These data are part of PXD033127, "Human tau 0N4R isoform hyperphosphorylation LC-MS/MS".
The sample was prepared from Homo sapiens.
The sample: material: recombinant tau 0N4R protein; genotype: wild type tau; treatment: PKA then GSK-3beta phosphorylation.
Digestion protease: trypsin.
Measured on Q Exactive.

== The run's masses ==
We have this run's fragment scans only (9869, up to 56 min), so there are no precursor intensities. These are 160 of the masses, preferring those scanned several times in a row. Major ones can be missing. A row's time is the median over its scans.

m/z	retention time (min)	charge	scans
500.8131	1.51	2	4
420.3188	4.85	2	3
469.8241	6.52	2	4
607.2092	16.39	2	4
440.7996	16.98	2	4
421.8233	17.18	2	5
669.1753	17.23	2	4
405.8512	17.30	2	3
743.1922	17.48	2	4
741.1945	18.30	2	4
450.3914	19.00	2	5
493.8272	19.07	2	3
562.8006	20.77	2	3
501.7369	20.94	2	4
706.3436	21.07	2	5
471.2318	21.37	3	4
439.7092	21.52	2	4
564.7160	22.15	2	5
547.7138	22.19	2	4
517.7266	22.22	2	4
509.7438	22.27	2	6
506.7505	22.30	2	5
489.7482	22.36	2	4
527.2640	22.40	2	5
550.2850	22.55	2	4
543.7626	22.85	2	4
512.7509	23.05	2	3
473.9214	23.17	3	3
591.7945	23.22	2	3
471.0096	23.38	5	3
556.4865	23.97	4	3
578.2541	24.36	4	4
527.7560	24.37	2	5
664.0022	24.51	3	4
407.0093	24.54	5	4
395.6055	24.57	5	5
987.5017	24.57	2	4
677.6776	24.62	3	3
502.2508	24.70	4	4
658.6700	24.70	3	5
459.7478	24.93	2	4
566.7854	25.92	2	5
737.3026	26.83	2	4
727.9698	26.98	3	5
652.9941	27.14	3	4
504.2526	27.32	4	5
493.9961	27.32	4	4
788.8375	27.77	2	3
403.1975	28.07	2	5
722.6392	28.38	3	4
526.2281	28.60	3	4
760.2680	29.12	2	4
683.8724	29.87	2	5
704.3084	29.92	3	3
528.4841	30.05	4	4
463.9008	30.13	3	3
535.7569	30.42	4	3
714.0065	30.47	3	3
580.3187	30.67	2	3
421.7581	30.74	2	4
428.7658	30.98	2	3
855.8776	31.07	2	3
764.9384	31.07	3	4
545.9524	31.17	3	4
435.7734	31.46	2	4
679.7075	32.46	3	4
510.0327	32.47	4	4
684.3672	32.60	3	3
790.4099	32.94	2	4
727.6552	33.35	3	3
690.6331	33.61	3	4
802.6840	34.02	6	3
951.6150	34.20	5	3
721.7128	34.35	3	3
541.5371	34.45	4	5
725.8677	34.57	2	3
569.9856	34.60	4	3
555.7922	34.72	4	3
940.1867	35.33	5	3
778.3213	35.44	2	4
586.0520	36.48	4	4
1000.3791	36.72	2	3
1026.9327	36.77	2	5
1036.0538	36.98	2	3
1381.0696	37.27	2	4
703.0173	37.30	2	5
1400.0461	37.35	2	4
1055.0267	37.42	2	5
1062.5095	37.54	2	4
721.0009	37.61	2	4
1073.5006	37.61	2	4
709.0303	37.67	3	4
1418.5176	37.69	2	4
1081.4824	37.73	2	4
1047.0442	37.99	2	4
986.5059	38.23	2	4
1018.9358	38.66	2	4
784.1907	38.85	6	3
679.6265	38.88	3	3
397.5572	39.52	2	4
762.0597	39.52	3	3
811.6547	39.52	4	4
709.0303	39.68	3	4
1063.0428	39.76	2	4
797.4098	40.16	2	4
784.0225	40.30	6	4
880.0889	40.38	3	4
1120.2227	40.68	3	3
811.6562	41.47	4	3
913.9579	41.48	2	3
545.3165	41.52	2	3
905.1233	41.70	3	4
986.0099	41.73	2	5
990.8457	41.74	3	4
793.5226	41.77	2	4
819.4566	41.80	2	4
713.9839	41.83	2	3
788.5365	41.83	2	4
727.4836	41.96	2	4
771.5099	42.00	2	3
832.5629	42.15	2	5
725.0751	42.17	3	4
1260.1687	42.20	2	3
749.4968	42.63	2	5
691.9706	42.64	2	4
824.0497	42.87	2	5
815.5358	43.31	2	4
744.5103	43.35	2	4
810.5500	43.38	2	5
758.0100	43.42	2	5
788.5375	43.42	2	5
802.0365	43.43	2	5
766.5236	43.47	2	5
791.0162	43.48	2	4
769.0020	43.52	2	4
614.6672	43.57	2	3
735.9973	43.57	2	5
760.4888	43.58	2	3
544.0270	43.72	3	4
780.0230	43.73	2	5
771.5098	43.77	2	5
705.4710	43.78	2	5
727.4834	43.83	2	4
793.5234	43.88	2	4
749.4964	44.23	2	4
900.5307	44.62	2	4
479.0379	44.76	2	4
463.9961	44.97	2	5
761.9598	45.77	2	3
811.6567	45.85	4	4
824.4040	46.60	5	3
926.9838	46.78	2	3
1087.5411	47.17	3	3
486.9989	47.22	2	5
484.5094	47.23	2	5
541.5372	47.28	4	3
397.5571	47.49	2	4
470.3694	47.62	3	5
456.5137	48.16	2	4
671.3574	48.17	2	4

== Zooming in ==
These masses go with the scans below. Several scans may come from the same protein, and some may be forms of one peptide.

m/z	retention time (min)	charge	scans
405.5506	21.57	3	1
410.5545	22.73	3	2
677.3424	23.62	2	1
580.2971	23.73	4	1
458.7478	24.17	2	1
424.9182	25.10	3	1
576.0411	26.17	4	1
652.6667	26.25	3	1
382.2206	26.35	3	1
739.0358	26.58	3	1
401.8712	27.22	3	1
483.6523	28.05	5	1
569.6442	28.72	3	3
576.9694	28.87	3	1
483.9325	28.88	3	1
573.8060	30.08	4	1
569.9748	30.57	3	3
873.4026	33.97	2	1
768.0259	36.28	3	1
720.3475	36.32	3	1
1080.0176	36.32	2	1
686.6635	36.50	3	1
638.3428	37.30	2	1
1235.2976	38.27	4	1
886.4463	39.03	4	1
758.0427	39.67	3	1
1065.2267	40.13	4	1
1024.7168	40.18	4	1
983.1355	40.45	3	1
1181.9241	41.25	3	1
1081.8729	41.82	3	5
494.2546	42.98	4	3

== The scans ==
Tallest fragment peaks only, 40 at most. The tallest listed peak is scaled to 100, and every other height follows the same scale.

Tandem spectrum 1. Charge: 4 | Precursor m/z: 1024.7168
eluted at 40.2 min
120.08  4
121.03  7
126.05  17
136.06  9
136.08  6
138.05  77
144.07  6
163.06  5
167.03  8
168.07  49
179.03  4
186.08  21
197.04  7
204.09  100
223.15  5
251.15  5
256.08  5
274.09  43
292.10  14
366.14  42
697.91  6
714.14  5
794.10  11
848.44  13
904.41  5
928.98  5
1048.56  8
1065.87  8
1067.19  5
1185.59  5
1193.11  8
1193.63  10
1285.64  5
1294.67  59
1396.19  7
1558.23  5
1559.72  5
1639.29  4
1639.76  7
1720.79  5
Rank 1: unassigned

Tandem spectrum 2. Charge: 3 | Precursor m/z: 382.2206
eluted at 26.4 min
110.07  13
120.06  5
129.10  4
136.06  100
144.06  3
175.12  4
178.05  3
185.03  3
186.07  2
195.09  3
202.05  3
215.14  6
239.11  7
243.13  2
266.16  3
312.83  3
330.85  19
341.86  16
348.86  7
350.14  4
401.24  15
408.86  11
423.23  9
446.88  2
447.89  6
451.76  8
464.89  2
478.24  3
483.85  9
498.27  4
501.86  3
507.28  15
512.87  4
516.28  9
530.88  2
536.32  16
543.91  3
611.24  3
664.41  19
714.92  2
Rank 1: IETHKLTFR - 0.99
From: Microtubule-associated protein tau (MAPT, P10636)
Assigned peaks:
110.07  13 = imm H
120.06  5 = ?
129.10  4 = ?
136.06  100 = ?
144.06  3 = ?
175.12  4 = y1
178.05  3 = ?
185.03  3 = ?
186.07  2 = ?
195.09  3 = ?
202.05  3 = ?
215.14  6 = a2
239.11  7 = ?
243.13  2 = b2
266.16  3 = ?
312.83  3 = ?
330.85  19 = ?
341.86  16 = ?
348.86  7 = ?
350.14  4 = ?
401.24  15 = y6 2+
408.86  11 = ?
423.23  9 = y3
446.88  2 = ?
447.89  6 = ?
451.76  8 = y7 2+
464.89  2 = ?
478.24  3 = ?
483.85  9 = ?
498.27  4 = ?
501.86  3 = ?
507.28  15 = y8-H2O 2+
512.87  4 = ?
516.28  9 = y8 2+
530.88  2 = ?
536.32  16 = y4
543.91  3 = ?
611.24  3 = ?
664.41  19 = y5
714.92  2 = ?

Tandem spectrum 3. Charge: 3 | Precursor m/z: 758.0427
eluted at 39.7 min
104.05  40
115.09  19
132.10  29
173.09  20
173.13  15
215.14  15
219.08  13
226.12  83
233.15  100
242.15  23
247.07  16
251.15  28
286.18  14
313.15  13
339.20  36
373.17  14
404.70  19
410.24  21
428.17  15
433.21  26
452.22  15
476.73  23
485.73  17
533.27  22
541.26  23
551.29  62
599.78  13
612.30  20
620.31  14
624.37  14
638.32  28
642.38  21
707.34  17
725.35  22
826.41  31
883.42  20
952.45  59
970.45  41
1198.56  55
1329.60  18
Rank 1: HLSNVSSTGSIDMVDSPQLATL - 0.99
From: Microtubule-associated protein tau (MAPT, P10636)
Assigned peaks:
104.05  40 = imm M
115.09  19 = ?
132.10  29 = y1
173.09  20 = int(AT)
173.13  15 = ?
215.14  15 = y2-H2O
219.08  13 = int(DM-CO)
226.12  83 = int(PQ)
233.15  100 = y2
242.15  23 = int(QL)
247.07  16 = int(DM)
251.15  28 = b2
286.18  14 = y3-H2O
313.15  13 = int(SPQ)
339.20  36 = int(PQL)
373.17  14 = int(GSID)
404.70  19 = b8-H2O 2+
410.24  21 = int(PQLA)
428.17  15 = int(DSPQ)
433.21  26 = b9-H2O 2+
452.22  15 = b4
476.73  23 = b10-H2O 2+
485.73  17 = b10 2+
533.27  22 = b11-H2O 2+
541.26  23 = ?
551.29  62 = b5
599.78  13 = b12 2+
612.30  20 = ?
620.31  14 = b6-H2O
624.37  14 = y6-H2O
638.32  28 = b6
642.38  21 = y6
707.34  17 = b7-H2O
725.35  22 = b7
826.41  31 = ?
883.42  20 = b9
952.45  59 = b10-H2O
970.45  41 = b10
1198.56  55 = b12
1329.60  18 = b13

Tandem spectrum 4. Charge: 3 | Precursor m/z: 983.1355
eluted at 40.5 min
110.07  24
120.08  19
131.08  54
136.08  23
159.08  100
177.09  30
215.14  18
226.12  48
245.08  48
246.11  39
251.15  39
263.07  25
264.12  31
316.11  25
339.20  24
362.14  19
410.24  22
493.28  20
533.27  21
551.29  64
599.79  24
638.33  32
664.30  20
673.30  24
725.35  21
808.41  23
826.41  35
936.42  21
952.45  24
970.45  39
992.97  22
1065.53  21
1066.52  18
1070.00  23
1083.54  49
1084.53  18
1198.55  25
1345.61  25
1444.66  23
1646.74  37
Relative to scan 3, the neutral mass is about 675.28 Da heavier. The peaks in common include scan 3's b2, b5, b6, b7, b10, b12 and b12 2+.
Rank 1: HLSNVSSTGSIDM(+15.99)VDSPQLATLADEVSAS - 0.99
From: Microtubule-associated protein tau (MAPT, P10636)
Assigned peaks:
110.07  24 = imm H
120.08  19 = ?
131.08  54 = ?
136.08  23 = ?
159.08  100 = y2-H2O
177.09  30 = y2
215.14  18 = int(TL)
226.12  48 = int(PQ)
245.08  48 = int(DE)
246.11  39 = y3-H2O
251.15  39 = b2
263.07  25 = int(DM(+15.99))
264.12  31 = y3
316.11  25 = int(ADE)
339.20  24 = int(PQL)
362.14  19 = int(DM(+15.99)V)
410.24  22 = int(PQLA)
493.28  20 = ?
533.27  21 = b11-H2O 2+
551.29  64 = b5
599.79  24 = b12 2+
638.33  32 = b6
664.30  20 = b13-H2O 2+
673.30  24 = b13 2+
725.35  21 = b7
808.41  23 = b8-H2O
826.41  35 = b8
936.42  21 = b18 2+
952.45  24 = b10-H2O
970.45  39 = b10
992.97  22 = b19 2+
1065.53  21 = b11-H2O
1066.52  18 = b11-NH3
1070.00  23 = b21-H2O 2+
1083.54  49 = b11
1084.53  18 = ?
1198.55  25 = b12
1345.61  25 = b13
1444.66  23 = b14
1646.74  37 = b16

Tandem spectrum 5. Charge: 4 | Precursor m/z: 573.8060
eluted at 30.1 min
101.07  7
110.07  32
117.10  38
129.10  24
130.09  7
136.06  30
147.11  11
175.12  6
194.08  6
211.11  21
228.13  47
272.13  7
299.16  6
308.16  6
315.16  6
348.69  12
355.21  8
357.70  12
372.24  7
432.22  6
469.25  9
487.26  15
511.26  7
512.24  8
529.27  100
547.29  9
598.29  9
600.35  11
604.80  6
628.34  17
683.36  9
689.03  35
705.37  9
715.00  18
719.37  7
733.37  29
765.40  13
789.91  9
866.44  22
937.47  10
Rank 1: DRVQSKIGSLDNITHVPGGGNK - 0.99
From: Microtubule-associated protein tau (MAPT, P10636)
Assigned peaks:
101.07  7 = imm Q
110.07  32 = imm H
117.10  38 = ?
129.10  24 = y1-H2O
130.09  7 = y1-NH3
136.06  30 = ?
147.11  11 = y1
175.12  6 = ?
194.08  6 = ?
211.11  21 = ?
228.13  47 = int(VQ)
272.13  7 = b2
299.16  6 = ?
308.16  6 = ?
315.16  6 = int(VQS)
348.69  12 = b6-H2O 2+
355.21  8 = ?
357.70  12 = b6 2+
372.24  7 = ?
432.22  6 = y5
469.25  9 = ?
487.26  15 = ?
511.26  7 = ?
512.24  8 = y6-NH3
529.27  100 = y6
547.29  9 = y11 2+
598.29  9 = ?
600.35  11 = ?
604.80  6 = y12 2+
628.34  17 = y7
683.36  9 = ?
689.03  35 = ?
705.37  9 = b13-NH3 2+
715.00  18 = ?
719.37  7 = ?
733.37  29 = y15 2+
765.40  13 = y8
789.91  9 = y16 2+
866.44  22 = y9
937.47  10 = ?

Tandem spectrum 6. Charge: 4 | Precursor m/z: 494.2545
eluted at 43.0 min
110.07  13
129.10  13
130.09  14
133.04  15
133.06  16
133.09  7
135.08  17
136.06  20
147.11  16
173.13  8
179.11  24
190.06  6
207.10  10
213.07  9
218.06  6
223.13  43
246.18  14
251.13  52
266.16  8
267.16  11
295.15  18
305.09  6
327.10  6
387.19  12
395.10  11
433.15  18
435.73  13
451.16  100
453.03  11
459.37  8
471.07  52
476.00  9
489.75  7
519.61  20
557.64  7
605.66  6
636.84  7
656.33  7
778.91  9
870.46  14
Rank 1: C(+57.02)GSLGNIHHKPGGGQVEVK - 0.90
From: Microtubule-associated protein tau (MAPT, P10636)
Assigned peaks:
110.07  13 = imm H
129.10  13 = y1-H2O
130.09  14 = y1-NH3
133.04  15 = a1
133.06  16 = ?
133.09  7 = ?
135.08  17 = ?
136.06  20 = ?
147.11  16 = y1
173.13  8 = ?
179.11  24 = y3-H2O 2+
190.06  6 = a2
207.10  10 = ?
213.07  9 = ?
218.06  6 = b2
223.13  43 = ?
246.18  14 = y2
251.13  52 = ?
266.16  8 = ?
267.16  11 = ?
295.15  18 = ?
305.09  6 = b3
327.10  6 = ?
387.19  12 = ?
395.10  11 = ?
433.15  18 = ?
435.73  13 = y9 2+
451.16  100 = ?
453.03  11 = ?
459.37  8 = ?
471.07  52 = ?
476.00  9 = ?
489.75  7 = prec-H2O 4+
519.61  20 = y15 3+
557.64  7 = ?
605.66  6 = ?
636.84  7 = y12 2+
656.33  7 = ?
778.91  9 = y15 2+
870.46  14 = y9

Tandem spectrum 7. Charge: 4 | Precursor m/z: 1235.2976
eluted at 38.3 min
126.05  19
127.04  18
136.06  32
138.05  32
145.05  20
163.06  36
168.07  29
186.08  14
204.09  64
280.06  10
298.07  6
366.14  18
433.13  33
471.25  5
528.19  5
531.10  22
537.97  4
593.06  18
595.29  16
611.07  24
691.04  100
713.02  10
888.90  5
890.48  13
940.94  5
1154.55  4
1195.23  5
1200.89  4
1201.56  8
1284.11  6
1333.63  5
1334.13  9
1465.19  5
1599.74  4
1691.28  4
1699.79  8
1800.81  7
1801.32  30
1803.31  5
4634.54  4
Rank 1: unknown

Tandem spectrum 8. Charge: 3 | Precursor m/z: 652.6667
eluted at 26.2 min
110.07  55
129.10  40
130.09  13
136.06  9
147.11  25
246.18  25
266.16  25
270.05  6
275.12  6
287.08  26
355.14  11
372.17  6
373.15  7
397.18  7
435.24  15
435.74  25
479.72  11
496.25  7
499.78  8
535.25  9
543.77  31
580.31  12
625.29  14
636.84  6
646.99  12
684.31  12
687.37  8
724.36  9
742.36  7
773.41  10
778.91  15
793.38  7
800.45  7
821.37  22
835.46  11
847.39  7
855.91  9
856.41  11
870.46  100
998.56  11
Against scan 6, the neutral mass is about 18.01 Da lighter. Recurring here: that scan's y1, y2, y9, y9 2+, y12 2+ and y15 2+. Moved by the same mass: that scan's b3 to 287.08.
Rank 1: C(+57.02)GS(-18.01)LGNIHHKPGGGQVEVK - 0.90
From: Microtubule-associated protein tau (MAPT, P10636)
Assigned peaks:
110.07  55 = imm H
129.10  40 = y1-H2O
130.09  13 = y1-NH3
136.06  9 = ?
147.11  25 = y1
246.18  25 = y2
266.16  25 = int(HK)
270.05  6 = ?
275.12  6 = int(HH)
287.08  26 = b3
355.14  11 = ?
372.17  6 = ?
373.15  7 = ?
397.18  7 = int(PGGGQ)
435.24  15 = ?
435.74  25 = y9 2+
479.72  11 = b9 2+
496.25  7 = int(PGGGQV)
499.78  8 = y10 2+
535.25  9 = b10-NH3 2+
543.77  31 = b10 2+
580.31  12 = y17 3+
625.29  14 = ?
636.84  6 = y12 2+
646.99  12 = prec-NH3 3+
684.31  12 = b7
687.37  8 = ?
724.36  9 = ?
742.36  7 = ?
773.41  10 = y8
778.91  15 = y15 2+
793.38  7 = a8
800.45  7 = ?
821.37  22 = b8
835.46  11 = y16 2+
847.39  7 = b17-NH3 2+
855.91  9 = b17 2+
856.41  11 = b17 2+ M+1
870.46  100 = y9
998.56  11 = y10

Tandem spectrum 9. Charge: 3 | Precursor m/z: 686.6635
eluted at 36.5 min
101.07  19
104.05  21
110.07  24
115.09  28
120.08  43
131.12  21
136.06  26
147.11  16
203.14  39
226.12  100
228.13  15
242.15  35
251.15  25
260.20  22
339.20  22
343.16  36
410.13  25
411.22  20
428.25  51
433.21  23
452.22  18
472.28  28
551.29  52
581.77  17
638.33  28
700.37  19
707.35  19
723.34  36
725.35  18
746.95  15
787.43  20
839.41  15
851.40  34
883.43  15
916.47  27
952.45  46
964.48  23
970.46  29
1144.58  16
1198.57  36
Against scan 3, this peptide measures about 214.14 Da lighter. Recurring here: scan 3's b2, b4, b5, b6, b7, b9, b10 and b12. Moved by the same mass: that scan's y6 to 428.25 (y4 here).
Rank 1: HLSNVSSTGSIDMVDSPQLA - 0.99
From: Microtubule-associated protein tau (MAPT, P10636)
Assigned peaks:
101.07  19 = imm Q
104.05  21 = imm M
110.07  24 = imm H
115.09  28 = ?
120.08  43 = ?
131.12  21 = ?
136.06  26 = ?
147.11  16 = ?
203.14  39 = y2
226.12  100 = int(PQ)
228.13  15 = ?
242.15  35 = int(QL)
251.15  25 = b2
260.20  22 = ?
339.20  22 = int(PQL)
343.16  36 = ?
410.13  25 = ?
411.22  20 = y4-NH3
428.25  51 = y4
433.21  23 = b9-H2O 2+
452.22  18 = b4
472.28  28 = ?
551.29  52 = b5
581.77  17 = ?
638.33  28 = b6
700.37  19 = ?
707.35  19 = b7-H2O
723.34  36 = ?
725.35  18 = b7
746.95  15 = ?
787.43  20 = ?
839.41  15 = ?
851.40  34 = ?
883.43  15 = b9
916.47  27 = ?
952.45  46 = b10-H2O
964.48  23 = ?
970.46  29 = b10
1144.58  16 = ?
1198.57  36 = b12

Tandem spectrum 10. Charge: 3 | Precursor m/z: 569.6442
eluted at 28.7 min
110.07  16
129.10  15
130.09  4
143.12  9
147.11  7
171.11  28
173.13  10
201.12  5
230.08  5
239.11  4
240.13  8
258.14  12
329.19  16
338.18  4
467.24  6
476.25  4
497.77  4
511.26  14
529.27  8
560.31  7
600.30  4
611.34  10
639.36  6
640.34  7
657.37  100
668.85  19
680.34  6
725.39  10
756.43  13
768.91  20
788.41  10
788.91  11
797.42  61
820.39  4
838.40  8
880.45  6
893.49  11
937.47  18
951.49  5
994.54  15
Rank 1: IGSLDNITHVPGGGNKK - 0.99
From: Microtubule-associated protein tau (MAPT, P10636)
Assigned peaks:
110.07  16 = imm H
129.10  15 = y1-H2O
130.09  4 = y1-NH3
143.12  9 = a2
147.11  7 = y1
171.11  28 = b2
173.13  10 = int(SL-CO)
201.12  5 = int(SL)
230.08  5 = int(DN)
239.11  4 = int(TH)
240.13  8 = b3-H2O
258.14  12 = b3
329.19  16 = y7 2+
338.18  4 = int(THV)
467.24  6 = b9-H2O 2+
476.25  4 = b9 2+
497.77  4 = y10 2+
511.26  14 = int(PGGGNK)
529.27  8 = ?
560.31  7 = y6
600.30  4 = b6
611.34  10 = y12 2+
639.36  6 = ?
640.34  7 = y7-NH3
657.37  100 = y7
668.85  19 = y13 2+
680.34  6 = ?
725.39  10 = y14 2+
756.43  13 = y8
768.91  20 = y15 2+
788.41  10 = y16-H2O 2+
788.91  11 = y16-NH3 2+
797.42  61 = y16 2+
820.39  4 = ?
838.40  8 = ?
880.45  6 = ?
893.49  11 = y9
937.47  18 = ?
951.49  5 = b9
994.54  15 = y10

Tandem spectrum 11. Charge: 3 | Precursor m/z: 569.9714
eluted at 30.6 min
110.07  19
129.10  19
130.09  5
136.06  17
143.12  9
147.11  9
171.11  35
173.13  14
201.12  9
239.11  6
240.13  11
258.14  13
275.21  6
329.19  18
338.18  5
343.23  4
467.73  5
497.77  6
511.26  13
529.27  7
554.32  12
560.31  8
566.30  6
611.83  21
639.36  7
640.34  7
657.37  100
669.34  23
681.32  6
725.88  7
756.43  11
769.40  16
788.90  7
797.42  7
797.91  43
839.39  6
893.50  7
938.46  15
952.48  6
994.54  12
Compared with scan 10, the neutral mass is about 0.98 Da heavier. Recurring here: that scan's y1, y6, y7, y7 2+, y8, y9, y10 and y10 2+. Moved by the same mass, divided by the ion's charge: that scan's b9 to 952.48, y12 2+ to 611.83, y13 2+ to 669.34, y14 2+ to 725.88, y15 2+ to 769.40.
Rank 1: IGSLDN(+0.98)ITHVPGGGNKK - 0.98
From: Microtubule-associated protein tau (MAPT, P10636)
Assigned peaks:
110.07  19 = imm H
129.10  19 = y1-H2O
130.09  5 = y1-NH3
136.06  17 = ?
143.12  9 = a2
147.11  9 = y1
171.11  35 = b2
173.13  14 = int(SL-CO)
201.12  9 = int(SL)
239.11  6 = int(TH)
240.13  11 = b3-H2O
258.14  13 = b3
275.21  6 = y2
329.19  18 = y7 2+
338.18  5 = int(THV)
343.23  4 = ?
467.73  5 = b9-H2O 2+
497.77  6 = y10 2+
511.26  13 = int(PGGGNK)
529.27  7 = ?
554.32  12 = y11 2+
560.31  8 = y6
566.30  6 = ?
611.83  21 = y12 2+
639.36  7 = ?
640.34  7 = y7-NH3
657.37  100 = y7
669.34  23 = y13 2+
681.32  6 = ?
725.88  7 = y14 2+
756.43  11 = y8
769.40  16 = y15 2+
788.90  7 = y16-H2O 2+
797.42  7 = ?
797.91  43 = y16 2+
839.39  6 = ?
893.50  7 = y9
938.46  15 = ?
952.48  6 = b9
994.54  12 = y10

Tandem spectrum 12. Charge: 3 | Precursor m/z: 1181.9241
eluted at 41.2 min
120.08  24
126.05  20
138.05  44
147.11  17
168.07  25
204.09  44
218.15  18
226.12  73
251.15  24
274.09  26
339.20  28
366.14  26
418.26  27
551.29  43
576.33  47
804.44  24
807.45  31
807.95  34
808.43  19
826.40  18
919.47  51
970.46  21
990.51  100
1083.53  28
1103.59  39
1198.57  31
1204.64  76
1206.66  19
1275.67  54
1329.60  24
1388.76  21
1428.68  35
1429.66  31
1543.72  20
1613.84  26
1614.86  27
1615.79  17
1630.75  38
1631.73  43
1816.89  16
Rank 1: HLSNVSSTGSIDMVDSPQLATLADEVSASLAKQ(+0.98)GL isolated at M+1 - 0.70; or HLSNVSSTGSIDMVDSPQ(+0.98)LATLADEVSASLAKQGL isolated at M+1 - 0.10; or HLSNVSSTGSIDMVDSPQLATLADEVSASLAKQGL isolated at M+2 - 0.10
From: Microtubule-associated protein tau (MAPT, P10636)
Assigned peaks, taking the likeliest candidate:
120.08  24 = ?
126.05  20 = ?
138.05  44 = ?
147.11  17 = ?
168.07  25 = ?
204.09  44 = ?
218.15  18 = ?
226.12  73 = ?
251.15  24 = b2
274.09  26 = ?
339.20  28 = int(PQL)
366.14  26 = ?
418.26  27 = ?
551.29  43 = b5
576.33  47 = ?
804.44  24 = ?
807.45  31 = ?
807.95  34 = ?
808.43  19 = ?
826.40  18 = b8
919.47  51 = ?
970.46  21 = b10
990.51  100 = ?
1083.53  28 = b11
1103.59  39 = y11
1198.57  31 = b12
1204.64  76 = ?
1206.66  19 = ?
1275.67  54 = ?
1329.60  24 = b13
1388.76  21 = ?
1428.68  35 = b14
1429.66  31 = ?
1543.72  20 = b15
1613.84  26 = ?
1614.86  27 = ?
1615.79  17 = ?
1630.75  38 = b16
1631.73  43 = ?
1816.89  16 = ?

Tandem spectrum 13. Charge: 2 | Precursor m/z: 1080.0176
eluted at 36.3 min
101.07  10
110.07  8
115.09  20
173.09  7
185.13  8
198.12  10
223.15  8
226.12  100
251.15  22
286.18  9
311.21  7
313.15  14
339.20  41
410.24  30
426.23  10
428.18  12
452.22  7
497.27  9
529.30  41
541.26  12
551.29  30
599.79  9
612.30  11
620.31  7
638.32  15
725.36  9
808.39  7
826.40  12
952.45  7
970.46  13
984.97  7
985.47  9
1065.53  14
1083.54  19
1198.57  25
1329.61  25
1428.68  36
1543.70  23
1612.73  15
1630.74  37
Compared with scan 9, the neutral mass is about 101.05 Da heavier. Recurring here: that scan's b2, b4, b5, b6, b7, b10 and b12. Moved by the same mass: scan 9's y4 to 529.30 (y5 here).
Rank 1: HLSNVSSTGSIDMVDSPQLAT - 0.99
From: Microtubule-associated protein tau (MAPT, P10636)
Assigned peaks:
101.07  10 = imm Q
110.07  8 = imm H
115.09  20 = ?
173.09  7 = y2-H2O
185.13  8 = int(LA)
198.12  10 = int(PQ-CO)
223.15  8 = a2
226.12  100 = int(PQ)
251.15  22 = b2
286.18  9 = y3-H2O
311.21  7 = ?
313.15  14 = int(SPQ)
339.20  41 = int(PQL)
410.24  30 = int(PQLA)
426.23  10 = int(SPQL)
428.18  12 = int(DSPQ)
452.22  7 = b4
497.27  9 = ?
529.30  41 = y5
541.26  12 = ?
551.29  30 = b5
599.79  9 = b12 2+
612.30  11 = ?
620.31  7 = b6-H2O
638.32  15 = b6
725.36  9 = b7
808.39  7 = b8-H2O
826.40  12 = b8
952.45  7 = b10-H2O
970.46  13 = b10
984.97  7 = b19 2+
985.47  9 = b19 2+ M+1
1065.53  14 = b11-H2O
1083.54  19 = b11
1198.57  25 = b12
1329.61  25 = b13
1428.68  36 = b14
1543.70  23 = b15
1612.73  15 = b16-H2O
1630.74  37 = b16

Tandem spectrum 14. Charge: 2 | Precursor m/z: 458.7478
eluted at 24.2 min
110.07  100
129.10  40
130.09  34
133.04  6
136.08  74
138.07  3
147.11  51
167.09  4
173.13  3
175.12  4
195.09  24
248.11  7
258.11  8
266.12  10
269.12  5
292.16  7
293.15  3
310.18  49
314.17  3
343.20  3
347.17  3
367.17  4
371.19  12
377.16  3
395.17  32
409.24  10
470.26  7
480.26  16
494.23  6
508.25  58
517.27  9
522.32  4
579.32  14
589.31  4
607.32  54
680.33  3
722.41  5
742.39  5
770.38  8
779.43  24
Rank 1: HGAEIVYK - 0.99
From: Microtubule-associated protein tau (MAPT, P10636)
Assigned peaks:
110.07  100 = imm H
129.10  40 = y1-H2O
130.09  34 = y1-NH3
133.04  6 = ?
136.08  74 = imm Y
138.07  3 = ?
147.11  51 = y1
167.09  4 = a2
173.13  3 = ?
175.12  4 = ?
195.09  24 = b2
248.11  7 = b3-H2O
258.11  8 = int(GAE)
266.12  10 = b3
269.12  5 = ?
292.16  7 = y2-H2O
293.15  3 = y2-NH3
310.18  49 = y2
314.17  3 = int(AEI)
343.20  3 = ?
347.17  3 = ?
367.17  4 = a4
371.19  12 = int(GAEI)
377.16  3 = b4-H2O
395.17  32 = b4
409.24  10 = y3
470.26  7 = ?
480.26  16 = a5
494.23  6 = ?
508.25  58 = b5
517.27  9 = ?
522.32  4 = y4
579.32  14 = a6
589.31  4 = b6-H2O
607.32  54 = b6
680.33  3 = ?
722.41  5 = y6
742.39  5 = a7
770.38  8 = b7
779.43  24 = y7

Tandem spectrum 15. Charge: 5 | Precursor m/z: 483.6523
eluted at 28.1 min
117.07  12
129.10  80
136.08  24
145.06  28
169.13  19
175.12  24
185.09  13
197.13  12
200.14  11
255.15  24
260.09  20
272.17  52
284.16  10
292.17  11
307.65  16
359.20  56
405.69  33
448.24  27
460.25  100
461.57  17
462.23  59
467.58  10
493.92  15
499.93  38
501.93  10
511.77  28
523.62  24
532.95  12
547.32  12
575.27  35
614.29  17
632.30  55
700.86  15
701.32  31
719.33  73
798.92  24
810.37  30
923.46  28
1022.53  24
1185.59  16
Rank 1: AKTDHGAEIVYKSPVVSGDTSPR - 0.98
From: Microtubule-associated protein tau (MAPT, P10636)
Assigned peaks:
117.07  12 = int(SG-CO)
129.10  80 = ?
136.08  24 = imm Y
145.06  28 = int(SG)
169.13  19 = int(PV-CO)
175.12  24 = y1
185.09  13 = int(SP)
197.13  12 = int(PV)
200.14  11 = b2
255.15  24 = y2-NH3
260.09  20 = int(SGD)
272.17  52 = y2
284.16  10 = b3-NH3
292.17  11 = int(YK)
307.65  16 = y6-H2O 2+
359.20  56 = y3
405.69  33 = b8 2+
448.24  27 = ?
460.25  100 = y4
461.57  17 = ?
462.23  59 = b9 2+
467.58  10 = b13 3+
493.92  15 = ?
499.93  38 = b14 3+
501.93  10 = ?
511.77  28 = b10 2+
523.62  24 = ?
532.95  12 = b15 3+
547.32  12 = ?
575.27  35 = ?
614.29  17 = y6-H2O
632.30  55 = y6
700.86  15 = b13 2+
701.32  31 = y7-H2O
719.33  73 = y7
798.92  24 = b15 2+
810.37  30 = b8
923.46  28 = b9
1022.53  24 = b10
1185.59  16 = b11

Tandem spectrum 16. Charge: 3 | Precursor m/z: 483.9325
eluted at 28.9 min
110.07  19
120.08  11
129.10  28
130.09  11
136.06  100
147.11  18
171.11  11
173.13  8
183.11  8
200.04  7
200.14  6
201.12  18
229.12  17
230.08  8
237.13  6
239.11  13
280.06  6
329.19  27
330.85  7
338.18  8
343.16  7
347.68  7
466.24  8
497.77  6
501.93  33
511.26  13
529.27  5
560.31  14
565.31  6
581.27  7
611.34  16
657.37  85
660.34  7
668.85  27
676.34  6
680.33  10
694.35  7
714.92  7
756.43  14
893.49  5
Against scan 10, the neutral mass is about 257.14 Da lighter. Shared peaks include scan 10's y6, y7, y7 2+, y8, y9, y10 2+, y12 2+ and y13 2+. Shifted by that mass, divided by the ion's charge: that scan's b6 to 343.16 (b3 here), b9 to 694.35 (b6 here), b9 2+ to 347.68 (b6 2+ here).
Rank 1: LDNITHVPGGGNKK - 0.99
From: Microtubule-associated protein tau (MAPT, P10636)
Assigned peaks:
110.07  19 = imm H
120.08  11 = ?
129.10  28 = y1-H2O
130.09  11 = y1-NH3
136.06  100 = ?
147.11  18 = y1
171.11  11 = ?
173.13  8 = ?
183.11  8 = ?
200.04  7 = ?
200.14  6 = ?
201.12  18 = a2
229.12  17 = b2
230.08  8 = int(DN)
237.13  6 = int(HV)
239.11  13 = int(TH)
280.06  6 = ?
329.19  27 = y7 2+
330.85  7 = ?
338.18  8 = int(THV)
343.16  7 = b3
347.68  7 = b6 2+
466.24  8 = int(NITH)
497.77  6 = y10 2+
501.93  33 = ?
511.26  13 = int(PGGGNK)
529.27  5 = ?
560.31  14 = y6
565.31  6 = ?
581.27  7 = ?
611.34  16 = y12 2+
657.37  85 = y7
660.34  7 = y13-NH3 2+
668.85  27 = y13 2+
676.34  6 = b6-H2O
680.33  10 = ?
694.35  7 = b6
714.92  7 = ?
756.43  14 = y8
893.49  5 = y9

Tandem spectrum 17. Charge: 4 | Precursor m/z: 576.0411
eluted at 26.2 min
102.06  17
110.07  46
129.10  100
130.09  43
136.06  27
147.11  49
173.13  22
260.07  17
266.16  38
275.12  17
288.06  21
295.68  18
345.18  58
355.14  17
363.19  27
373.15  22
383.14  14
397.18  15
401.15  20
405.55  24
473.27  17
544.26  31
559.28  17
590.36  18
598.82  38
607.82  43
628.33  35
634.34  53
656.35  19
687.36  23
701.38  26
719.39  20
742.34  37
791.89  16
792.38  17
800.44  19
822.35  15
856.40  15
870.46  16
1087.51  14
Rank 1: C(+39.99)GSLGNIHHKPGGGQVEVKSEK - 0.40; or other - 0.60
From: Microtubule-associated protein tau (MAPT, P10636), if the peptide is right
Assigned peaks:
102.06  17 = imm E
110.07  46 = imm H
129.10  100 = y1-H2O
130.09  43 = y1-NH3
136.06  27 = ?
147.11  49 = y1
173.13  22 = ?
260.07  17 = a3
266.16  38 = int(HK)
275.12  17 = int(HH)
288.06  21 = b3
295.68  18 = y5 2+
345.18  58 = y3-H2O
355.14  17 = ?
363.19  27 = y3
373.15  22 = a4
383.14  14 = b4-H2O
397.18  15 = int(PGGGQ)
401.15  20 = b4
405.55  24 = y12 3+
473.27  17 = y4-H2O
544.26  31 = b10 2+
559.28  17 = ?
590.36  18 = y5
598.82  38 = y12-H2O 2+
607.82  43 = y12 2+
628.33  35 = ?
634.34  53 = y18 3+
656.35  19 = ?
687.36  23 = ?
701.38  26 = y6-H2O
719.39  20 = y6
742.34  37 = b15 2+
791.89  16 = b16 2+
792.38  17 = b16 2+ M+1
800.44  19 = y7-H2O
822.35  15 = b8
856.40  15 = b17 2+
870.46  16 = ?
1087.51  14 = b10

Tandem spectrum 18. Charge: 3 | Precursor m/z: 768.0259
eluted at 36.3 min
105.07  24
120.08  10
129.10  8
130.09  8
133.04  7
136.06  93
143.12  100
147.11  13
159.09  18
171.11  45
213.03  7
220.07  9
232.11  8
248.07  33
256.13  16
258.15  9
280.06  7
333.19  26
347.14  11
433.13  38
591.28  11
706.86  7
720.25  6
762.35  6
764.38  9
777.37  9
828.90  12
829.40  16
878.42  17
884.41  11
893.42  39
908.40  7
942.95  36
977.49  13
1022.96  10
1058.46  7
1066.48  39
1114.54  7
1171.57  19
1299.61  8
Rank 1: AVSC(+57.02)VEEDIQGHVTSVEEWK - 0.99
From: ADAMTS-like protein 1 (ADAMTSL1, Q8N6G6)
Assigned peaks:
105.07  24 = ?
120.08  10 = ?
129.10  8 = y1-H2O
130.09  8 = y1-NH3
133.04  7 = imm C(cam)
136.06  93 = ?
143.12  100 = a2
147.11  13 = y1
159.09  18 = imm W
171.11  45 = b2
213.03  7 = ?
220.07  9 = int(SC(+57.02)-CO)
232.11  8 = ?
248.07  33 = int(SC(+57.02))
256.13  16 = ?
258.15  9 = b3
280.06  7 = ?
333.19  26 = y2
347.14  11 = int(VSC(+57.02))
433.13  38 = ?
591.28  11 = y4
706.86  7 = y12 2+
720.25  6 = ?
762.35  6 = prec-NH3 3+
764.38  9 = y13 2+
777.37  9 = y6
828.90  12 = y14 2+
829.40  16 = y14 2+ M+1
878.42  17 = y7
884.41  11 = y15-H2O 2+
893.42  39 = y15 2+
908.40  7 = ?
942.95  36 = y16 2+
977.49  13 = y8
1022.96  10 = y17 2+
1058.46  7 = ?
1066.48  39 = y18 2+
1114.54  7 = y9
1171.57  19 = y10
1299.61  8 = y11

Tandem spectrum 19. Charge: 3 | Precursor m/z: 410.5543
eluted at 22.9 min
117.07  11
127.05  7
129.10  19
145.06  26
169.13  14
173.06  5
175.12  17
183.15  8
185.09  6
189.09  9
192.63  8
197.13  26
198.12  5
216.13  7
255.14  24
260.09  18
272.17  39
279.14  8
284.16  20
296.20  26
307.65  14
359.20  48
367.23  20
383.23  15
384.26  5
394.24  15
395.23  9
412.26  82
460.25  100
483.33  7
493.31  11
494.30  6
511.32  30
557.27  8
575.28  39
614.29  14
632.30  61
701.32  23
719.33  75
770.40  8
Against scan 15, this peptide measures about 1184.58 Da lighter. The peaks in common include scan 15's y1, y2, y3, y4, y6 and y7.
Rank 1: KSPVVSGDTSPR - 0.99
From: Microtubule-associated protein tau (MAPT, P10636)
Assigned peaks:
117.07  11 = int(SG-CO)
127.05  7 = int(SG-H2O)
129.10  19 = ?
145.06  26 = int(SG)
169.13  14 = int(PV-CO)
173.06  5 = int(GD)
175.12  17 = y1
183.15  8 = ?
185.09  6 = int(SP)
189.09  9 = int(TS)
192.63  8 = ?
197.13  26 = int(PV)
198.12  5 = b2-H2O
216.13  7 = b2
255.14  24 = y2-NH3
260.09  18 = int(SGD)
272.17  39 = y2
279.14  8 = y5-H2O 2+
284.16  20 = int(SPV)
296.20  26 = int(PVV)
307.65  14 = y6-H2O 2+
359.20  48 = y3
367.23  20 = ?
383.23  15 = int(SPVV)
384.26  5 = a4
394.24  15 = b4-H2O
395.23  9 = b4-NH3
412.26  82 = b4
460.25  100 = y4
483.33  7 = a5
493.31  11 = b5-H2O
494.30  6 = ?
511.32  30 = b5
557.27  8 = y5-H2O
575.28  39 = y5
614.29  14 = y6-H2O
632.30  61 = y6
701.32  23 = y7-H2O
719.33  75 = y7
770.40  8 = b8

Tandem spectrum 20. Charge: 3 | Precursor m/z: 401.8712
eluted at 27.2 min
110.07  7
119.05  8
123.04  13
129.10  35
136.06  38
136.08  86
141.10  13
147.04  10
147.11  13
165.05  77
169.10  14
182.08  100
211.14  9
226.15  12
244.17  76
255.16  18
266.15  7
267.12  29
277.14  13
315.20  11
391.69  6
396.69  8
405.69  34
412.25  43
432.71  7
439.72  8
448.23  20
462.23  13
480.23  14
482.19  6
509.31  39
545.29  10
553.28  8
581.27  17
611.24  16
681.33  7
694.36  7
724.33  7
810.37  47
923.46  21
Against scan 15, this peptide measures about 1210.63 Da lighter. The peaks in common include that scan's b8, b8 2+, b9 and b9 2+.
Rank 1: AKTDHGAEIVY - 0.98
From: Microtubule-associated protein tau (MAPT, P10636)
Assigned peaks:
110.07  7 = imm H
119.05  8 = ?
123.04  13 = ?
129.10  35 = ?
136.06  38 = ?
136.08  86 = imm Y
141.10  13 = ?
147.04  10 = ?
147.11  13 = ?
165.05  77 = ?
169.10  14 = ?
182.08  100 = y1
211.14  9 = ?
226.15  12 = ?
244.17  76 = ?
255.16  18 = ?
266.15  7 = ?
267.12  29 = ?
277.14  13 = b5 2+
315.20  11 = ?
391.69  6 = ?
396.69  8 = b8-H2O 2+
405.69  34 = b8 2+
412.25  43 = ?
432.71  7 = ?
439.72  8 = ?
448.23  20 = ?
462.23  13 = b9 2+
480.23  14 = ?
482.19  6 = ?
509.31  39 = ?
545.29  10 = ?
553.28  8 = b5
581.27  17 = ?
611.24  16 = ?
681.33  7 = b7
694.36  7 = ?
724.33  7 = ?
810.37  47 = b8
923.46  21 = b9

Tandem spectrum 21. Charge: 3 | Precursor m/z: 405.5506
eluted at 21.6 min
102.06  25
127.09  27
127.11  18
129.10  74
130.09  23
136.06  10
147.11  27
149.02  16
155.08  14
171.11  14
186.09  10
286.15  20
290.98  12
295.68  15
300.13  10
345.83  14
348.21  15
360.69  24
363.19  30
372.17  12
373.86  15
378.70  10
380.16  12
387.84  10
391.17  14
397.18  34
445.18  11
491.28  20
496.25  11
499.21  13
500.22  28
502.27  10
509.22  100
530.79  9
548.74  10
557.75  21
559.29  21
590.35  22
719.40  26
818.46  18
Rank 1: PGGGQVEVKSEK - 0.99
From: Microtubule-associated protein tau (MAPT, P10636)
Assigned peaks:
102.06  25 = imm E
127.09  27 = a2
127.11  18 = ?
129.10  74 = y1-H2O
130.09  23 = y1-NH3
136.06  10 = ?
147.11  27 = y1
149.02  16 = ?
155.08  14 = b2
171.11  14 = ?
186.09  10 = ?
286.15  20 = ?
290.98  12 = ?
295.68  15 = y5 2+
300.13  10 = int(GGGQ)
345.83  14 = ?
348.21  15 = ?
360.69  24 = ?
363.19  30 = y3
372.17  12 = ?
373.86  15 = ?
378.70  10 = ?
380.16  12 = b5-NH3
387.84  10 = ?
391.17  14 = ?
397.18  34 = b5
445.18  11 = ?
491.28  20 = y4
496.25  11 = b6
499.21  13 = ?
500.22  28 = ?
502.27  10 = y9 2+
509.22  100 = ?
530.79  9 = y10 2+
548.74  10 = ?
557.75  21 = ?
559.29  21 = y11 2+
590.35  22 = y5
719.40  26 = y6
818.46  18 = y7

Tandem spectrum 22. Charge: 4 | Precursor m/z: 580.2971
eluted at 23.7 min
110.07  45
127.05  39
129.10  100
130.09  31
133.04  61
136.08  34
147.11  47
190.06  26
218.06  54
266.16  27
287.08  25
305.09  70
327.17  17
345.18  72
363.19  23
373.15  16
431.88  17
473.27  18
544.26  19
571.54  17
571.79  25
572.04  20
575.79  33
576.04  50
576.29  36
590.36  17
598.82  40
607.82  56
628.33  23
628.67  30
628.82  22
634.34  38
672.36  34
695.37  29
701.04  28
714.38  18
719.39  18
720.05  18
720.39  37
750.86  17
Compared with scan 6, the neutral mass is about 344.17 Da heavier. The peaks in common include scan 6's b2, b3 and y1. Shifted by that mass, divided by the ion's charge: scan 6's y9 2+ to 607.82 (y12 2+ here), y15 3+ to 634.34 (y18 3+ here).
Rank 1: C(+57.02)GSLGNIHHKPGGGQVEVKSEK - 0.90
From: Microtubule-associated protein tau (MAPT, P10636)
Assigned peaks:
110.07  45 = imm H
127.05  39 = ?
129.10  100 = y1-H2O
130.09  31 = y1-NH3
133.04  61 = a1
136.08  34 = ?
147.11  47 = y1
190.06  26 = a2
218.06  54 = b2
266.16  27 = int(HK)
287.08  25 = b3-H2O
305.09  70 = b3
327.17  17 = ?
345.18  72 = y3-H2O
363.19  23 = y3
373.15  16 = ?
431.88  17 = ?
473.27  18 = y4-H2O
544.26  19 = b10-NH3 2+
571.54  17 = ?
571.79  25 = ?
572.04  20 = ?
575.79  33 = prec-H2O 4+
576.04  50 = prec-NH3 4+
576.29  36 = prec-NH3 4+ M+1
590.36  17 = ?
598.82  40 = y12-H2O 2+
607.82  56 = y12 2+
628.33  23 = ?
628.67  30 = ?
628.82  22 = ?
634.34  38 = y18 3+
672.36  34 = ?
695.37  29 = ?
701.04  28 = y20 3+
714.38  18 = ?
719.39  18 = y6
720.05  18 = y21 3+
720.39  37 = y21 3+ M+1
750.86  17 = b15 2+

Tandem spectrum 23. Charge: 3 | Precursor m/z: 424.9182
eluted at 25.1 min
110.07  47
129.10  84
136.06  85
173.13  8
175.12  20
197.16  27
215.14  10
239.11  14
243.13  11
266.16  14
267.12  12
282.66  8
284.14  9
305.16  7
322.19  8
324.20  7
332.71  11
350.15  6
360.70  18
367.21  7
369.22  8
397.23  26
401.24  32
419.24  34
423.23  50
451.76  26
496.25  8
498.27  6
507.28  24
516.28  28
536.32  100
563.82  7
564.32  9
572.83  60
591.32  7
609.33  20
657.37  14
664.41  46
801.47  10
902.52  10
Compared with scan 2, this peptide measures about 128.09 Da heavier. Shared peaks include that scan's y1, y3, y4, y5, y6 2+, y7 2+ and y8 2+.
Rank 1: KIETHKLTFR - 0.99
From: Microtubule-associated protein tau (MAPT, P10636)
Assigned peaks:
110.07  47 = imm H
129.10  84 = ?
136.06  85 = ?
173.13  8 = ?
175.12  20 = y1
197.16  27 = ?
215.14  10 = int(LT)
239.11  14 = int(TH)
243.13  11 = int(IE)
266.16  14 = int(HK)
267.12  12 = ?
282.66  8 = ?
284.14  9 = ?
305.16  7 = y2-NH3
322.19  8 = y2
324.20  7 = y5-NH3 2+
332.71  11 = y5 2+
350.15  6 = ?
360.70  18 = b6-NH3 2+
367.21  7 = int(THK)
369.22  8 = b6 2+
397.23  26 = ?
401.24  32 = y6 2+
419.24  34 = prec-NH3 3+
423.23  50 = y3
451.76  26 = y7 2+
496.25  8 = int(ETHK)
498.27  6 = ?
507.28  24 = y8-H2O 2+
516.28  28 = y8 2+
536.32  100 = y4
563.82  7 = y9-H2O 2+
564.32  9 = y9-H2O 2+ M+1
572.83  60 = y9 2+
591.32  7 = b5-H2O
609.33  20 = b5
657.37  14 = ?
664.41  46 = y5
801.47  10 = y6
902.52  10 = y7

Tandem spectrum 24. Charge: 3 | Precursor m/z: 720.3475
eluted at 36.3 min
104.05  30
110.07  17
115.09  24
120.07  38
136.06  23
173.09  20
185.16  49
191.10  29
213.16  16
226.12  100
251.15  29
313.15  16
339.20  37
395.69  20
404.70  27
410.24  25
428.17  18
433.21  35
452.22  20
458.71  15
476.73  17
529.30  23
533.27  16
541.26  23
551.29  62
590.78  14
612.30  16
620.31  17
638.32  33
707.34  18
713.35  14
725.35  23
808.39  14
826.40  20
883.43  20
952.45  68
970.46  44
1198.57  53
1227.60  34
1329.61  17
The same neutral mass as scan 13, in a different charge state and at about the same time. Recurring here: scan 13's b5, b6, b7, b8, b10, b12, b13 and y5.
Rank 1: HLSNVSSTGSIDMVDSPQLAT - 0.99
From: Microtubule-associated protein tau (MAPT, P10636)
Assigned peaks:
104.05  30 = imm M
110.07  17 = imm H
115.09  24 = ?
120.07  38 = y1
136.06  23 = ?
173.09  20 = y2-H2O
185.16  49 = ?
191.10  29 = y2
213.16  16 = ?
226.12  100 = int(PQ)
251.15  29 = b2
313.15  16 = int(SPQ)
339.20  37 = int(PQL)
395.69  20 = ?
404.70  27 = b8-H2O 2+
410.24  25 = int(PQLA)
428.17  18 = int(DSPQ)
433.21  35 = b9-H2O 2+
452.22  20 = b4
458.71  15 = ?
476.73  17 = b10-H2O 2+
529.30  23 = y5
533.27  16 = b11-H2O 2+
541.26  23 = ?
551.29  62 = b5
590.78  14 = b12-H2O 2+
612.30  16 = ?
620.31  17 = b6-H2O
638.32  33 = b6
707.34  18 = ?
713.35  14 = y7-H2O
725.35  23 = b7
808.39  14 = b8-H2O
826.40  20 = b8
883.43  20 = b9
952.45  68 = b10-H2O
970.46  44 = b10
1198.57  53 = b12
1227.60  34 = ?
1329.61  17 = b13

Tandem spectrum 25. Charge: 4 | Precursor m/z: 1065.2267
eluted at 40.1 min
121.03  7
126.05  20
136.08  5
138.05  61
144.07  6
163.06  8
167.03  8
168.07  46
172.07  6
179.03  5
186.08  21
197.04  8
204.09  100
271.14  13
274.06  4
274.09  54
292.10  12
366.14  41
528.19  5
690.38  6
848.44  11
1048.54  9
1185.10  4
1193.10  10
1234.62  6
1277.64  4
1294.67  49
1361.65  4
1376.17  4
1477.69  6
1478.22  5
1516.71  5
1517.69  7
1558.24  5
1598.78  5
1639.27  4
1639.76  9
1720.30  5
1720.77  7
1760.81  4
Rank 1: no peptide assigned

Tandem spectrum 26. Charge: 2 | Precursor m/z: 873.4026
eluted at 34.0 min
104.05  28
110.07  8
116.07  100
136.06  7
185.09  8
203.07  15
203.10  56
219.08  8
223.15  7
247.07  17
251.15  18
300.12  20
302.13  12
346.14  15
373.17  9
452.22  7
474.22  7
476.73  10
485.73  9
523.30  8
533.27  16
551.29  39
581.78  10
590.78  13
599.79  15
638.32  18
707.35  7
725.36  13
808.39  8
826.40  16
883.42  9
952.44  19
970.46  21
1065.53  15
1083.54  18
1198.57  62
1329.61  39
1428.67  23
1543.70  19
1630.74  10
Compared with scan 9, this peptide measures about 312.18 Da lighter. Shared peaks include scan 9's b2, b4, b5, b6, b7, b9, b10 and b12. Moved by the same mass: that scan's y4 to 116.07 (y1 here).
Rank 1: HLSNVSSTGSIDMVDSP - 0.99
From: Microtubule-associated protein tau (MAPT, P10636)
Assigned peaks:
104.05  28 = imm M
110.07  8 = imm H
116.07  100 = y1
136.06  7 = ?
185.09  8 = y2-H2O
203.07  15 = int(DS)
203.10  56 = y2
219.08  8 = int(DM-CO)
223.15  7 = a2
247.07  17 = int(DM)
251.15  18 = b2
300.12  20 = y3-H2O
302.13  12 = int(VDS)
346.14  15 = int(DMV)
373.17  9 = int(GSID)
452.22  7 = b4
474.22  7 = ?
476.73  10 = b10-H2O 2+
485.73  9 = b10 2+
523.30  8 = a5
533.27  16 = b11-H2O 2+
551.29  39 = b5
581.78  10 = ?
590.78  13 = b12-H2O 2+
599.79  15 = b12 2+
638.32  18 = b6
707.35  7 = b7-H2O
725.36  13 = b7
808.39  8 = b8-H2O
826.40  16 = b8
883.42  9 = b9
952.44  19 = b10-H2O
970.46  21 = b10
1065.53  15 = b11-H2O
1083.54  18 = b11
1198.57  62 = b12
1329.61  39 = b13
1428.67  23 = b14
1543.70  19 = b15
1630.74  10 = b16

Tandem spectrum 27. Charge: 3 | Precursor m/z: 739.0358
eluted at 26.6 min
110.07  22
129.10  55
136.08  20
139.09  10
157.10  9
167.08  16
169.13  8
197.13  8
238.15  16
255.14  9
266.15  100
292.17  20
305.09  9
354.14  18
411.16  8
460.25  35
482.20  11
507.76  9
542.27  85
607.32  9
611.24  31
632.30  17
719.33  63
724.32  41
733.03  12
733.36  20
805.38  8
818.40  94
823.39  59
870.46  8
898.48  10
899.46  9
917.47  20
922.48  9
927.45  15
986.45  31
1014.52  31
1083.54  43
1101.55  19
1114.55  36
Relative to scan 15, this peptide measures about 199.14 Da lighter. Recurring here: that scan's y4, y6 and y7. Shifted by that mass: that scan's b8 to 611.24 (b6 here), b9 to 724.32 (b7 here), b10 to 823.39 (b8 here), b11 to 986.45 (b9 here).
Rank 1: TDHGAEIVYKSPVVSGDTSPR - 0.99
From: Microtubule-associated protein tau (MAPT, P10636)
Assigned peaks:
110.07  22 = imm H
129.10  55 = ?
136.08  20 = imm Y
139.09  10 = ?
157.10  9 = ?
167.08  16 = ?
169.13  8 = int(PV-CO)
197.13  8 = int(PV)
238.15  16 = ?
255.14  9 = y2-NH3
266.15  100 = ?
292.17  20 = int(YK)
305.09  9 = ?
354.14  18 = b3
411.16  8 = b4
460.25  35 = y4
482.20  11 = b5
507.76  9 = y10 2+
542.27  85 = y11-H2O 2+
607.32  9 = ?
611.24  31 = b6
632.30  17 = y6
719.33  63 = y7
724.32  41 = b7
733.03  12 = prec-H2O 3+
733.36  20 = prec-NH3 3+
805.38  8 = b8-H2O
818.40  94 = y8
823.39  59 = b8
870.46  8 = ?
898.48  10 = ?
899.46  9 = y9-H2O
917.47  20 = y9
922.48  9 = y18-H2O 2+
927.45  15 = ?
986.45  31 = b9
1014.52  31 = y10
1083.54  43 = y11-H2O
1101.55  19 = y11
1114.55  36 = b10

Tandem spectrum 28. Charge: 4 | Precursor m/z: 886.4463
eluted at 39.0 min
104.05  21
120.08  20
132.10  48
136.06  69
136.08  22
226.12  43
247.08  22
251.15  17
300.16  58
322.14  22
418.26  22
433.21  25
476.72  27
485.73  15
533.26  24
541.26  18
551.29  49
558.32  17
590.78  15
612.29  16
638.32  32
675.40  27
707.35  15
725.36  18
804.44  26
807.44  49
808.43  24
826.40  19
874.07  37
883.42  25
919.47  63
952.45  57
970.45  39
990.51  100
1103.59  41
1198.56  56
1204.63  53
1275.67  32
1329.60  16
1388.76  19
Rank 1: HLSNVSSTGSIDMVDSPQLATLADEVSASLAKQGL isolated at M+1 - 0.65; or HLSNVSSTGSIDMVDSPQLATLADEVSASLAKQ(+0.98)GL - 0.20; or other - 0.15
From: Microtubule-associated protein tau (MAPT, P10636)
Assigned peaks, taking the likeliest candidate:
104.05  21 = imm M
120.08  20 = ?
132.10  48 = y1
136.06  69 = ?
136.08  22 = ?
226.12  43 = int(PQ)
247.08  22 = int(DM)
251.15  17 = b2
300.16  58 = y3-NH3
322.14  22 = ?
418.26  22 = ?
433.21  25 = b9-H2O 2+
476.72  27 = b10-H2O 2+
485.73  15 = b10 2+
533.26  24 = b11-H2O 2+
541.26  18 = ?
551.29  49 = b5
558.32  17 = ?
590.78  15 = b12-H2O 2+
612.29  16 = ?
638.32  32 = b6
675.40  27 = ?
707.35  15 = b7-H2O
725.36  18 = b7
804.44  26 = ?
807.44  49 = ?
808.43  24 = ?
826.40  19 = b8
874.07  37 = ?
883.42  25 = b9
919.47  63 = ?
952.45  57 = b10-H2O
970.45  39 = b10
990.51  100 = ?
1103.59  41 = ?
1198.56  56 = b12
1204.63  53 = ?
1275.67  32 = ?
1329.60  16 = b13
1388.76  19 = ?

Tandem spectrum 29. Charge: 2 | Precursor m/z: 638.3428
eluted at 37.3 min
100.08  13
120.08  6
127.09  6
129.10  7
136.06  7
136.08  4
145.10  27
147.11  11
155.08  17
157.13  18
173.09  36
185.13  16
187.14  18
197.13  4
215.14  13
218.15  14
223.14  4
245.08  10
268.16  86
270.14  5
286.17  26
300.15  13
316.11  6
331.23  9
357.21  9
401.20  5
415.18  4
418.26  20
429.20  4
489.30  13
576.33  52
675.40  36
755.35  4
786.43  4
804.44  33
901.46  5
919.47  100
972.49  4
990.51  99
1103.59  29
Rank 1: ATLADEVSASLAK - 0.99
From: Microtubule-associated protein tau (MAPT, P10636)
Assigned peaks:
100.08  13 = ?
120.08  6 = ?
127.09  6 = ?
129.10  7 = y1-H2O
136.06  7 = ?
136.08  4 = ?
145.10  27 = a2
147.11  11 = y1
155.08  17 = b2-H2O
157.13  18 = int(LA-CO)
173.09  36 = b2
185.13  16 = int(LA)
187.14  18 = int(TL-CO)
197.13  4 = int(TL-H2O)
215.14  13 = int(TL)
218.15  14 = y2
223.14  4 = ?
245.08  10 = int(DE)
268.16  86 = b3-H2O
270.14  5 = ?
286.17  26 = b3
300.15  13 = int(LAD)
316.11  6 = int(ADE)
331.23  9 = y3
357.21  9 = b4
401.20  5 = int(TLAD)
415.18  4 = int(ADEV)
418.26  20 = y4
429.20  4 = int(LADE)
489.30  13 = y5
576.33  52 = y6
675.40  36 = y7
755.35  4 = ?
786.43  4 = y8-H2O
804.44  33 = y8
901.46  5 = y9-H2O
919.47  100 = y9
972.49  4 = y10-H2O
990.51  99 = y10
1103.59  29 = y11

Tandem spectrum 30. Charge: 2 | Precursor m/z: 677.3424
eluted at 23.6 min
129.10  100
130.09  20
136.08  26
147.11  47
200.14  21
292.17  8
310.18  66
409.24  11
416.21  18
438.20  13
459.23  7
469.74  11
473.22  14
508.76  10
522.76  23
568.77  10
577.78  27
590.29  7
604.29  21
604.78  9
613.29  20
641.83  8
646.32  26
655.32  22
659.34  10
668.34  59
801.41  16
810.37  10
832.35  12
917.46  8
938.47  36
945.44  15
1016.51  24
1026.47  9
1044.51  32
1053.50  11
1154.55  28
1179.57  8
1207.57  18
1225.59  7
Against scan 14, the neutral mass is about 437.19 Da heavier. The peaks in common include that scan's y1, y2 and y3. Shifted by that mass: scan 14's b4 to 832.35 (b8 here), b5 to 945.44 (b9 here), b6 to 1044.51 (b10 here), b7 to 1207.57 (b11 here).
Rank 1: AKTDHGAEIVYK and a sodium ion in place of a proton (+21.982 Da), position not fixed by the fragments - 0.90
From: Microtubule-associated protein tau (MAPT, P10636)
Assigned peaks:
129.10  100 = y1-H2O
130.09  20 = y1-NH3
136.08  26 = imm Y
147.11  47 = y1
200.14  21 = b2
292.17  8 = y2-H2O
310.18  66 = y2
409.24  11 = y3
416.21  18 = b4
438.20  13 = ?
459.23  7 = ?
469.74  11 = y8 2+
473.22  14 = b9 2+
508.76  10 = ?
522.76  23 = b10 2+
568.77  10 = y10-H2O 2+
577.78  27 = y10 2+
590.29  7 = ?
604.29  21 = b11 2+
604.78  9 = ?
613.29  20 = ?
641.83  8 = y11 2+
646.32  26 = ?
655.32  22 = ?
659.34  10 = ?
668.34  59 = prec-H2O 2+
801.41  16 = y7
810.37  10 = ?
832.35  12 = b8
917.46  8 = ?
938.47  36 = y8
945.44  15 = b9
1016.51  24 = a10
1026.47  9 = ?
1044.51  32 = b10
1053.50  11 = y9
1154.55  28 = y10
1179.57  8 = a11
1207.57  18 = b11
1225.59  7 = ?

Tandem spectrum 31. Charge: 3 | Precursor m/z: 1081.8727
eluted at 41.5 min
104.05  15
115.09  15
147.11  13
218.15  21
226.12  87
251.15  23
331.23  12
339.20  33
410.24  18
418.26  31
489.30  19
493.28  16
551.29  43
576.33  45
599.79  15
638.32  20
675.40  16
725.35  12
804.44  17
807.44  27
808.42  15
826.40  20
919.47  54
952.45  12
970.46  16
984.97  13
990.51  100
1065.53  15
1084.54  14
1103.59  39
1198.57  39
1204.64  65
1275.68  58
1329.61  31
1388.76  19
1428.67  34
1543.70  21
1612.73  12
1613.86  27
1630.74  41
Relative to scan 3, the neutral mass is about 971.49 Da heavier. Recurring here: scan 3's b2, b5, b6, b7, b10, b12, b12 2+ and b13. Shifted by that mass: that scan's y1 to 1103.59 (y11 here), y2 to 1204.64 (y12 here), y6 to 1613.86 (y16 here).
Rank 1: HLSNVSSTGSIDMVDSPQLATLADEVSASLAK - 0.99
From: Microtubule-associated protein tau (MAPT, P10636)
Assigned peaks:
104.05  15 = imm M
115.09  15 = ?
147.11  13 = y1
218.15  21 = y2
226.12  87 = int(PQ)
251.15  23 = b2
331.23  12 = y3
339.20  33 = int(PQL)
410.24  18 = int(PQLA)
418.26  31 = y4
489.30  19 = y5
493.28  16 = ?
551.29  43 = b5
576.33  45 = y6
599.79  15 = b12 2+
638.32  20 = b6
675.40  16 = y7
725.35  12 = b7
804.44  17 = y8
807.44  27 = y16 2+
808.42  15 = ?
826.40  20 = b8
919.47  54 = y9
952.45  12 = b10-H2O
970.46  16 = b10
984.97  13 = b19 2+
990.51  100 = y10
1065.53  15 = b11-H2O
1084.54  14 = ?
1103.59  39 = y11
1198.57  39 = b12
1204.64  65 = y12
1275.68  58 = y13
1329.61  31 = b13
1388.76  19 = y14
1428.67  34 = b14
1543.70  21 = b15
1612.73  12 = b16-H2O
1613.86  27 = y16
1630.74  41 = b16

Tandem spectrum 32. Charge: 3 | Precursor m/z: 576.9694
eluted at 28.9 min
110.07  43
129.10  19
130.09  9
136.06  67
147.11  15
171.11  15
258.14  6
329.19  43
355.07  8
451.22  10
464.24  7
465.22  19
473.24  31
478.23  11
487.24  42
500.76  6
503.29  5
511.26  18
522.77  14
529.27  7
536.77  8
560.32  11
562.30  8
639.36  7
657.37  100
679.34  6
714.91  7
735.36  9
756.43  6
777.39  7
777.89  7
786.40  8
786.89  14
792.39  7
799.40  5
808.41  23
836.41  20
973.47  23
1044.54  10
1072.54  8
Relative to scan 10, this peptide measures about 21.98 Da heavier. The peaks in common include scan 10's b2, b3, y1, y6, y7, y7 2+ and y8. Shifted by that mass, divided by the ion's charge: scan 10's b9 to 973.47, b9 2+ to 487.24, y16 2+ to 808.41.
Rank 1: IGSLDNITHVPGGGNKK with a sodium ion in place of a proton (+21.982 Da); the site is not settled - 0.90
From: Microtubule-associated protein tau (MAPT, P10636)
Assigned peaks:
110.07  43 = imm H
129.10  19 = y1-H2O
130.09  9 = y1-NH3
136.06  67 = ?
147.11  15 = y1
171.11  15 = b2
258.14  6 = b3
329.19  43 = y7 2+
355.07  8 = ?
451.22  10 = ?
464.24  7 = ?
465.22  19 = ?
473.24  31 = ?
478.23  11 = b9-H2O 2+
487.24  42 = b9 2+
500.76  6 = ?
503.29  5 = y5
511.26  18 = int(PGGGNK)
522.77  14 = ?
529.27  7 = ?
536.77  8 = b10 2+
560.32  11 = y6
562.30  8 = ?
639.36  7 = ?
657.37  100 = y7
679.34  6 = ?
714.91  7 = ?
735.36  9 = ?
756.43  6 = y8
777.39  7 = ?
777.89  7 = ?
786.40  8 = ?
786.89  14 = ?
792.39  7 = ?
799.40  5 = y16-H2O 2+
808.41  23 = y16 2+
836.41  20 = b8
973.47  23 = b9
1044.54  10 = a10
1072.54  8 = b10

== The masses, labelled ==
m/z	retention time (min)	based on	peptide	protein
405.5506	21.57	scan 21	PGGGQVEVKSEK	MAPT
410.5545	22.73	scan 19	KSPVVSGDTSPR	MAPT
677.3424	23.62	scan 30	AKTDHGAEIVYK plus a sodium ion in place of a proton (+21.982 Da), site not determined	MAPT
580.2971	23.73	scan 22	C(+57.02)GSLGNIHHKPGGGQVEVKSEK	MAPT
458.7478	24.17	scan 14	HGAEIVYK	MAPT
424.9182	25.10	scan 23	KIETHKLTFR	MAPT
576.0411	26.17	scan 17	C(+39.99)GSLGNIHHKPGGGQVEVKSEK (only a guess)	MAPT, if the peptide is right
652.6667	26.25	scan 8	C(+57.02)GS(-18.01)LGNIHHKPGGGQVEVK	MAPT
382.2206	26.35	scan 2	IETHKLTFR	MAPT
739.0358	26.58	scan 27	TDHGAEIVYKSPVVSGDTSPR	MAPT
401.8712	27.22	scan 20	AKTDHGAEIVY	MAPT
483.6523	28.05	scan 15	AKTDHGAEIVYKSPVVSGDTSPR	MAPT
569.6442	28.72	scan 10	IGSLDNITHVPGGGNKK	MAPT
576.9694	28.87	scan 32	IGSLDNITHVPGGGNKK plus a sodium ion in place of a proton (+21.982 Da), site not determined	MAPT
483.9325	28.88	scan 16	LDNITHVPGGGNKK	MAPT
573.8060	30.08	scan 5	DRVQSKIGSLDNITHVPGGGNK	MAPT
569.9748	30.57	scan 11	IGSLDN(+0.98)ITHVPGGGNKK	MAPT
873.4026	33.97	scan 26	HLSNVSSTGSIDMVDSP	MAPT
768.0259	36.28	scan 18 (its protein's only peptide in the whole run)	AVSC(+57.02)VEEDIQGHVTSVEEWK	ADAMTSL1 (rests on one peptide)
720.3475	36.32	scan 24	HLSNVSSTGSIDMVDSPQLAT	MAPT
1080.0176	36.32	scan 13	HLSNVSSTGSIDMVDSPQLAT	MAPT
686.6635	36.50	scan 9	HLSNVSSTGSIDMVDSPQLA	MAPT
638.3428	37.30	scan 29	ATLADEVSASLAK	MAPT
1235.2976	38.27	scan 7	unknown	-
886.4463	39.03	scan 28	HLSNVSSTGSIDMVDSPQLATLADEVSASLAKQGL isolated at M+1 (uncertain)	MAPT
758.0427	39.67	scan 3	HLSNVSSTGSIDMVDSPQLATL	MAPT
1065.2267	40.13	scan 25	unknown	-
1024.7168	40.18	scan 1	unknown	-
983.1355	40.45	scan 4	HLSNVSSTGSIDM(+15.99)VDSPQLATLADEVSAS	MAPT
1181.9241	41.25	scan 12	HLSNVSSTGSIDMVDSPQLATLADEVSASLAKQ(+0.98)GL isolated at M+1 (uncertain)	MAPT
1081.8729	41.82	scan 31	HLSNVSSTGSIDMVDSPQLATLADEVSASLAK	MAPT
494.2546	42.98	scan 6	C(+57.02)GSLGNIHHKPGGGQVEVK	MAPT

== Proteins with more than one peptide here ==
- Scans 2, 3, 4, 5, 6, 8, 9, 10, 11, 12, 13, 14, 15, 16, 19, 20, 21, 22, 23, 24, 26, 27, 28, 29, 30, 31 and 32: 22 peptides of Microtubule-associated protein tau (MAPT, P10636). These scans cover residues 639-660, 665-696 and 701-758 of its 758 residues. Scan 17 may belong here too.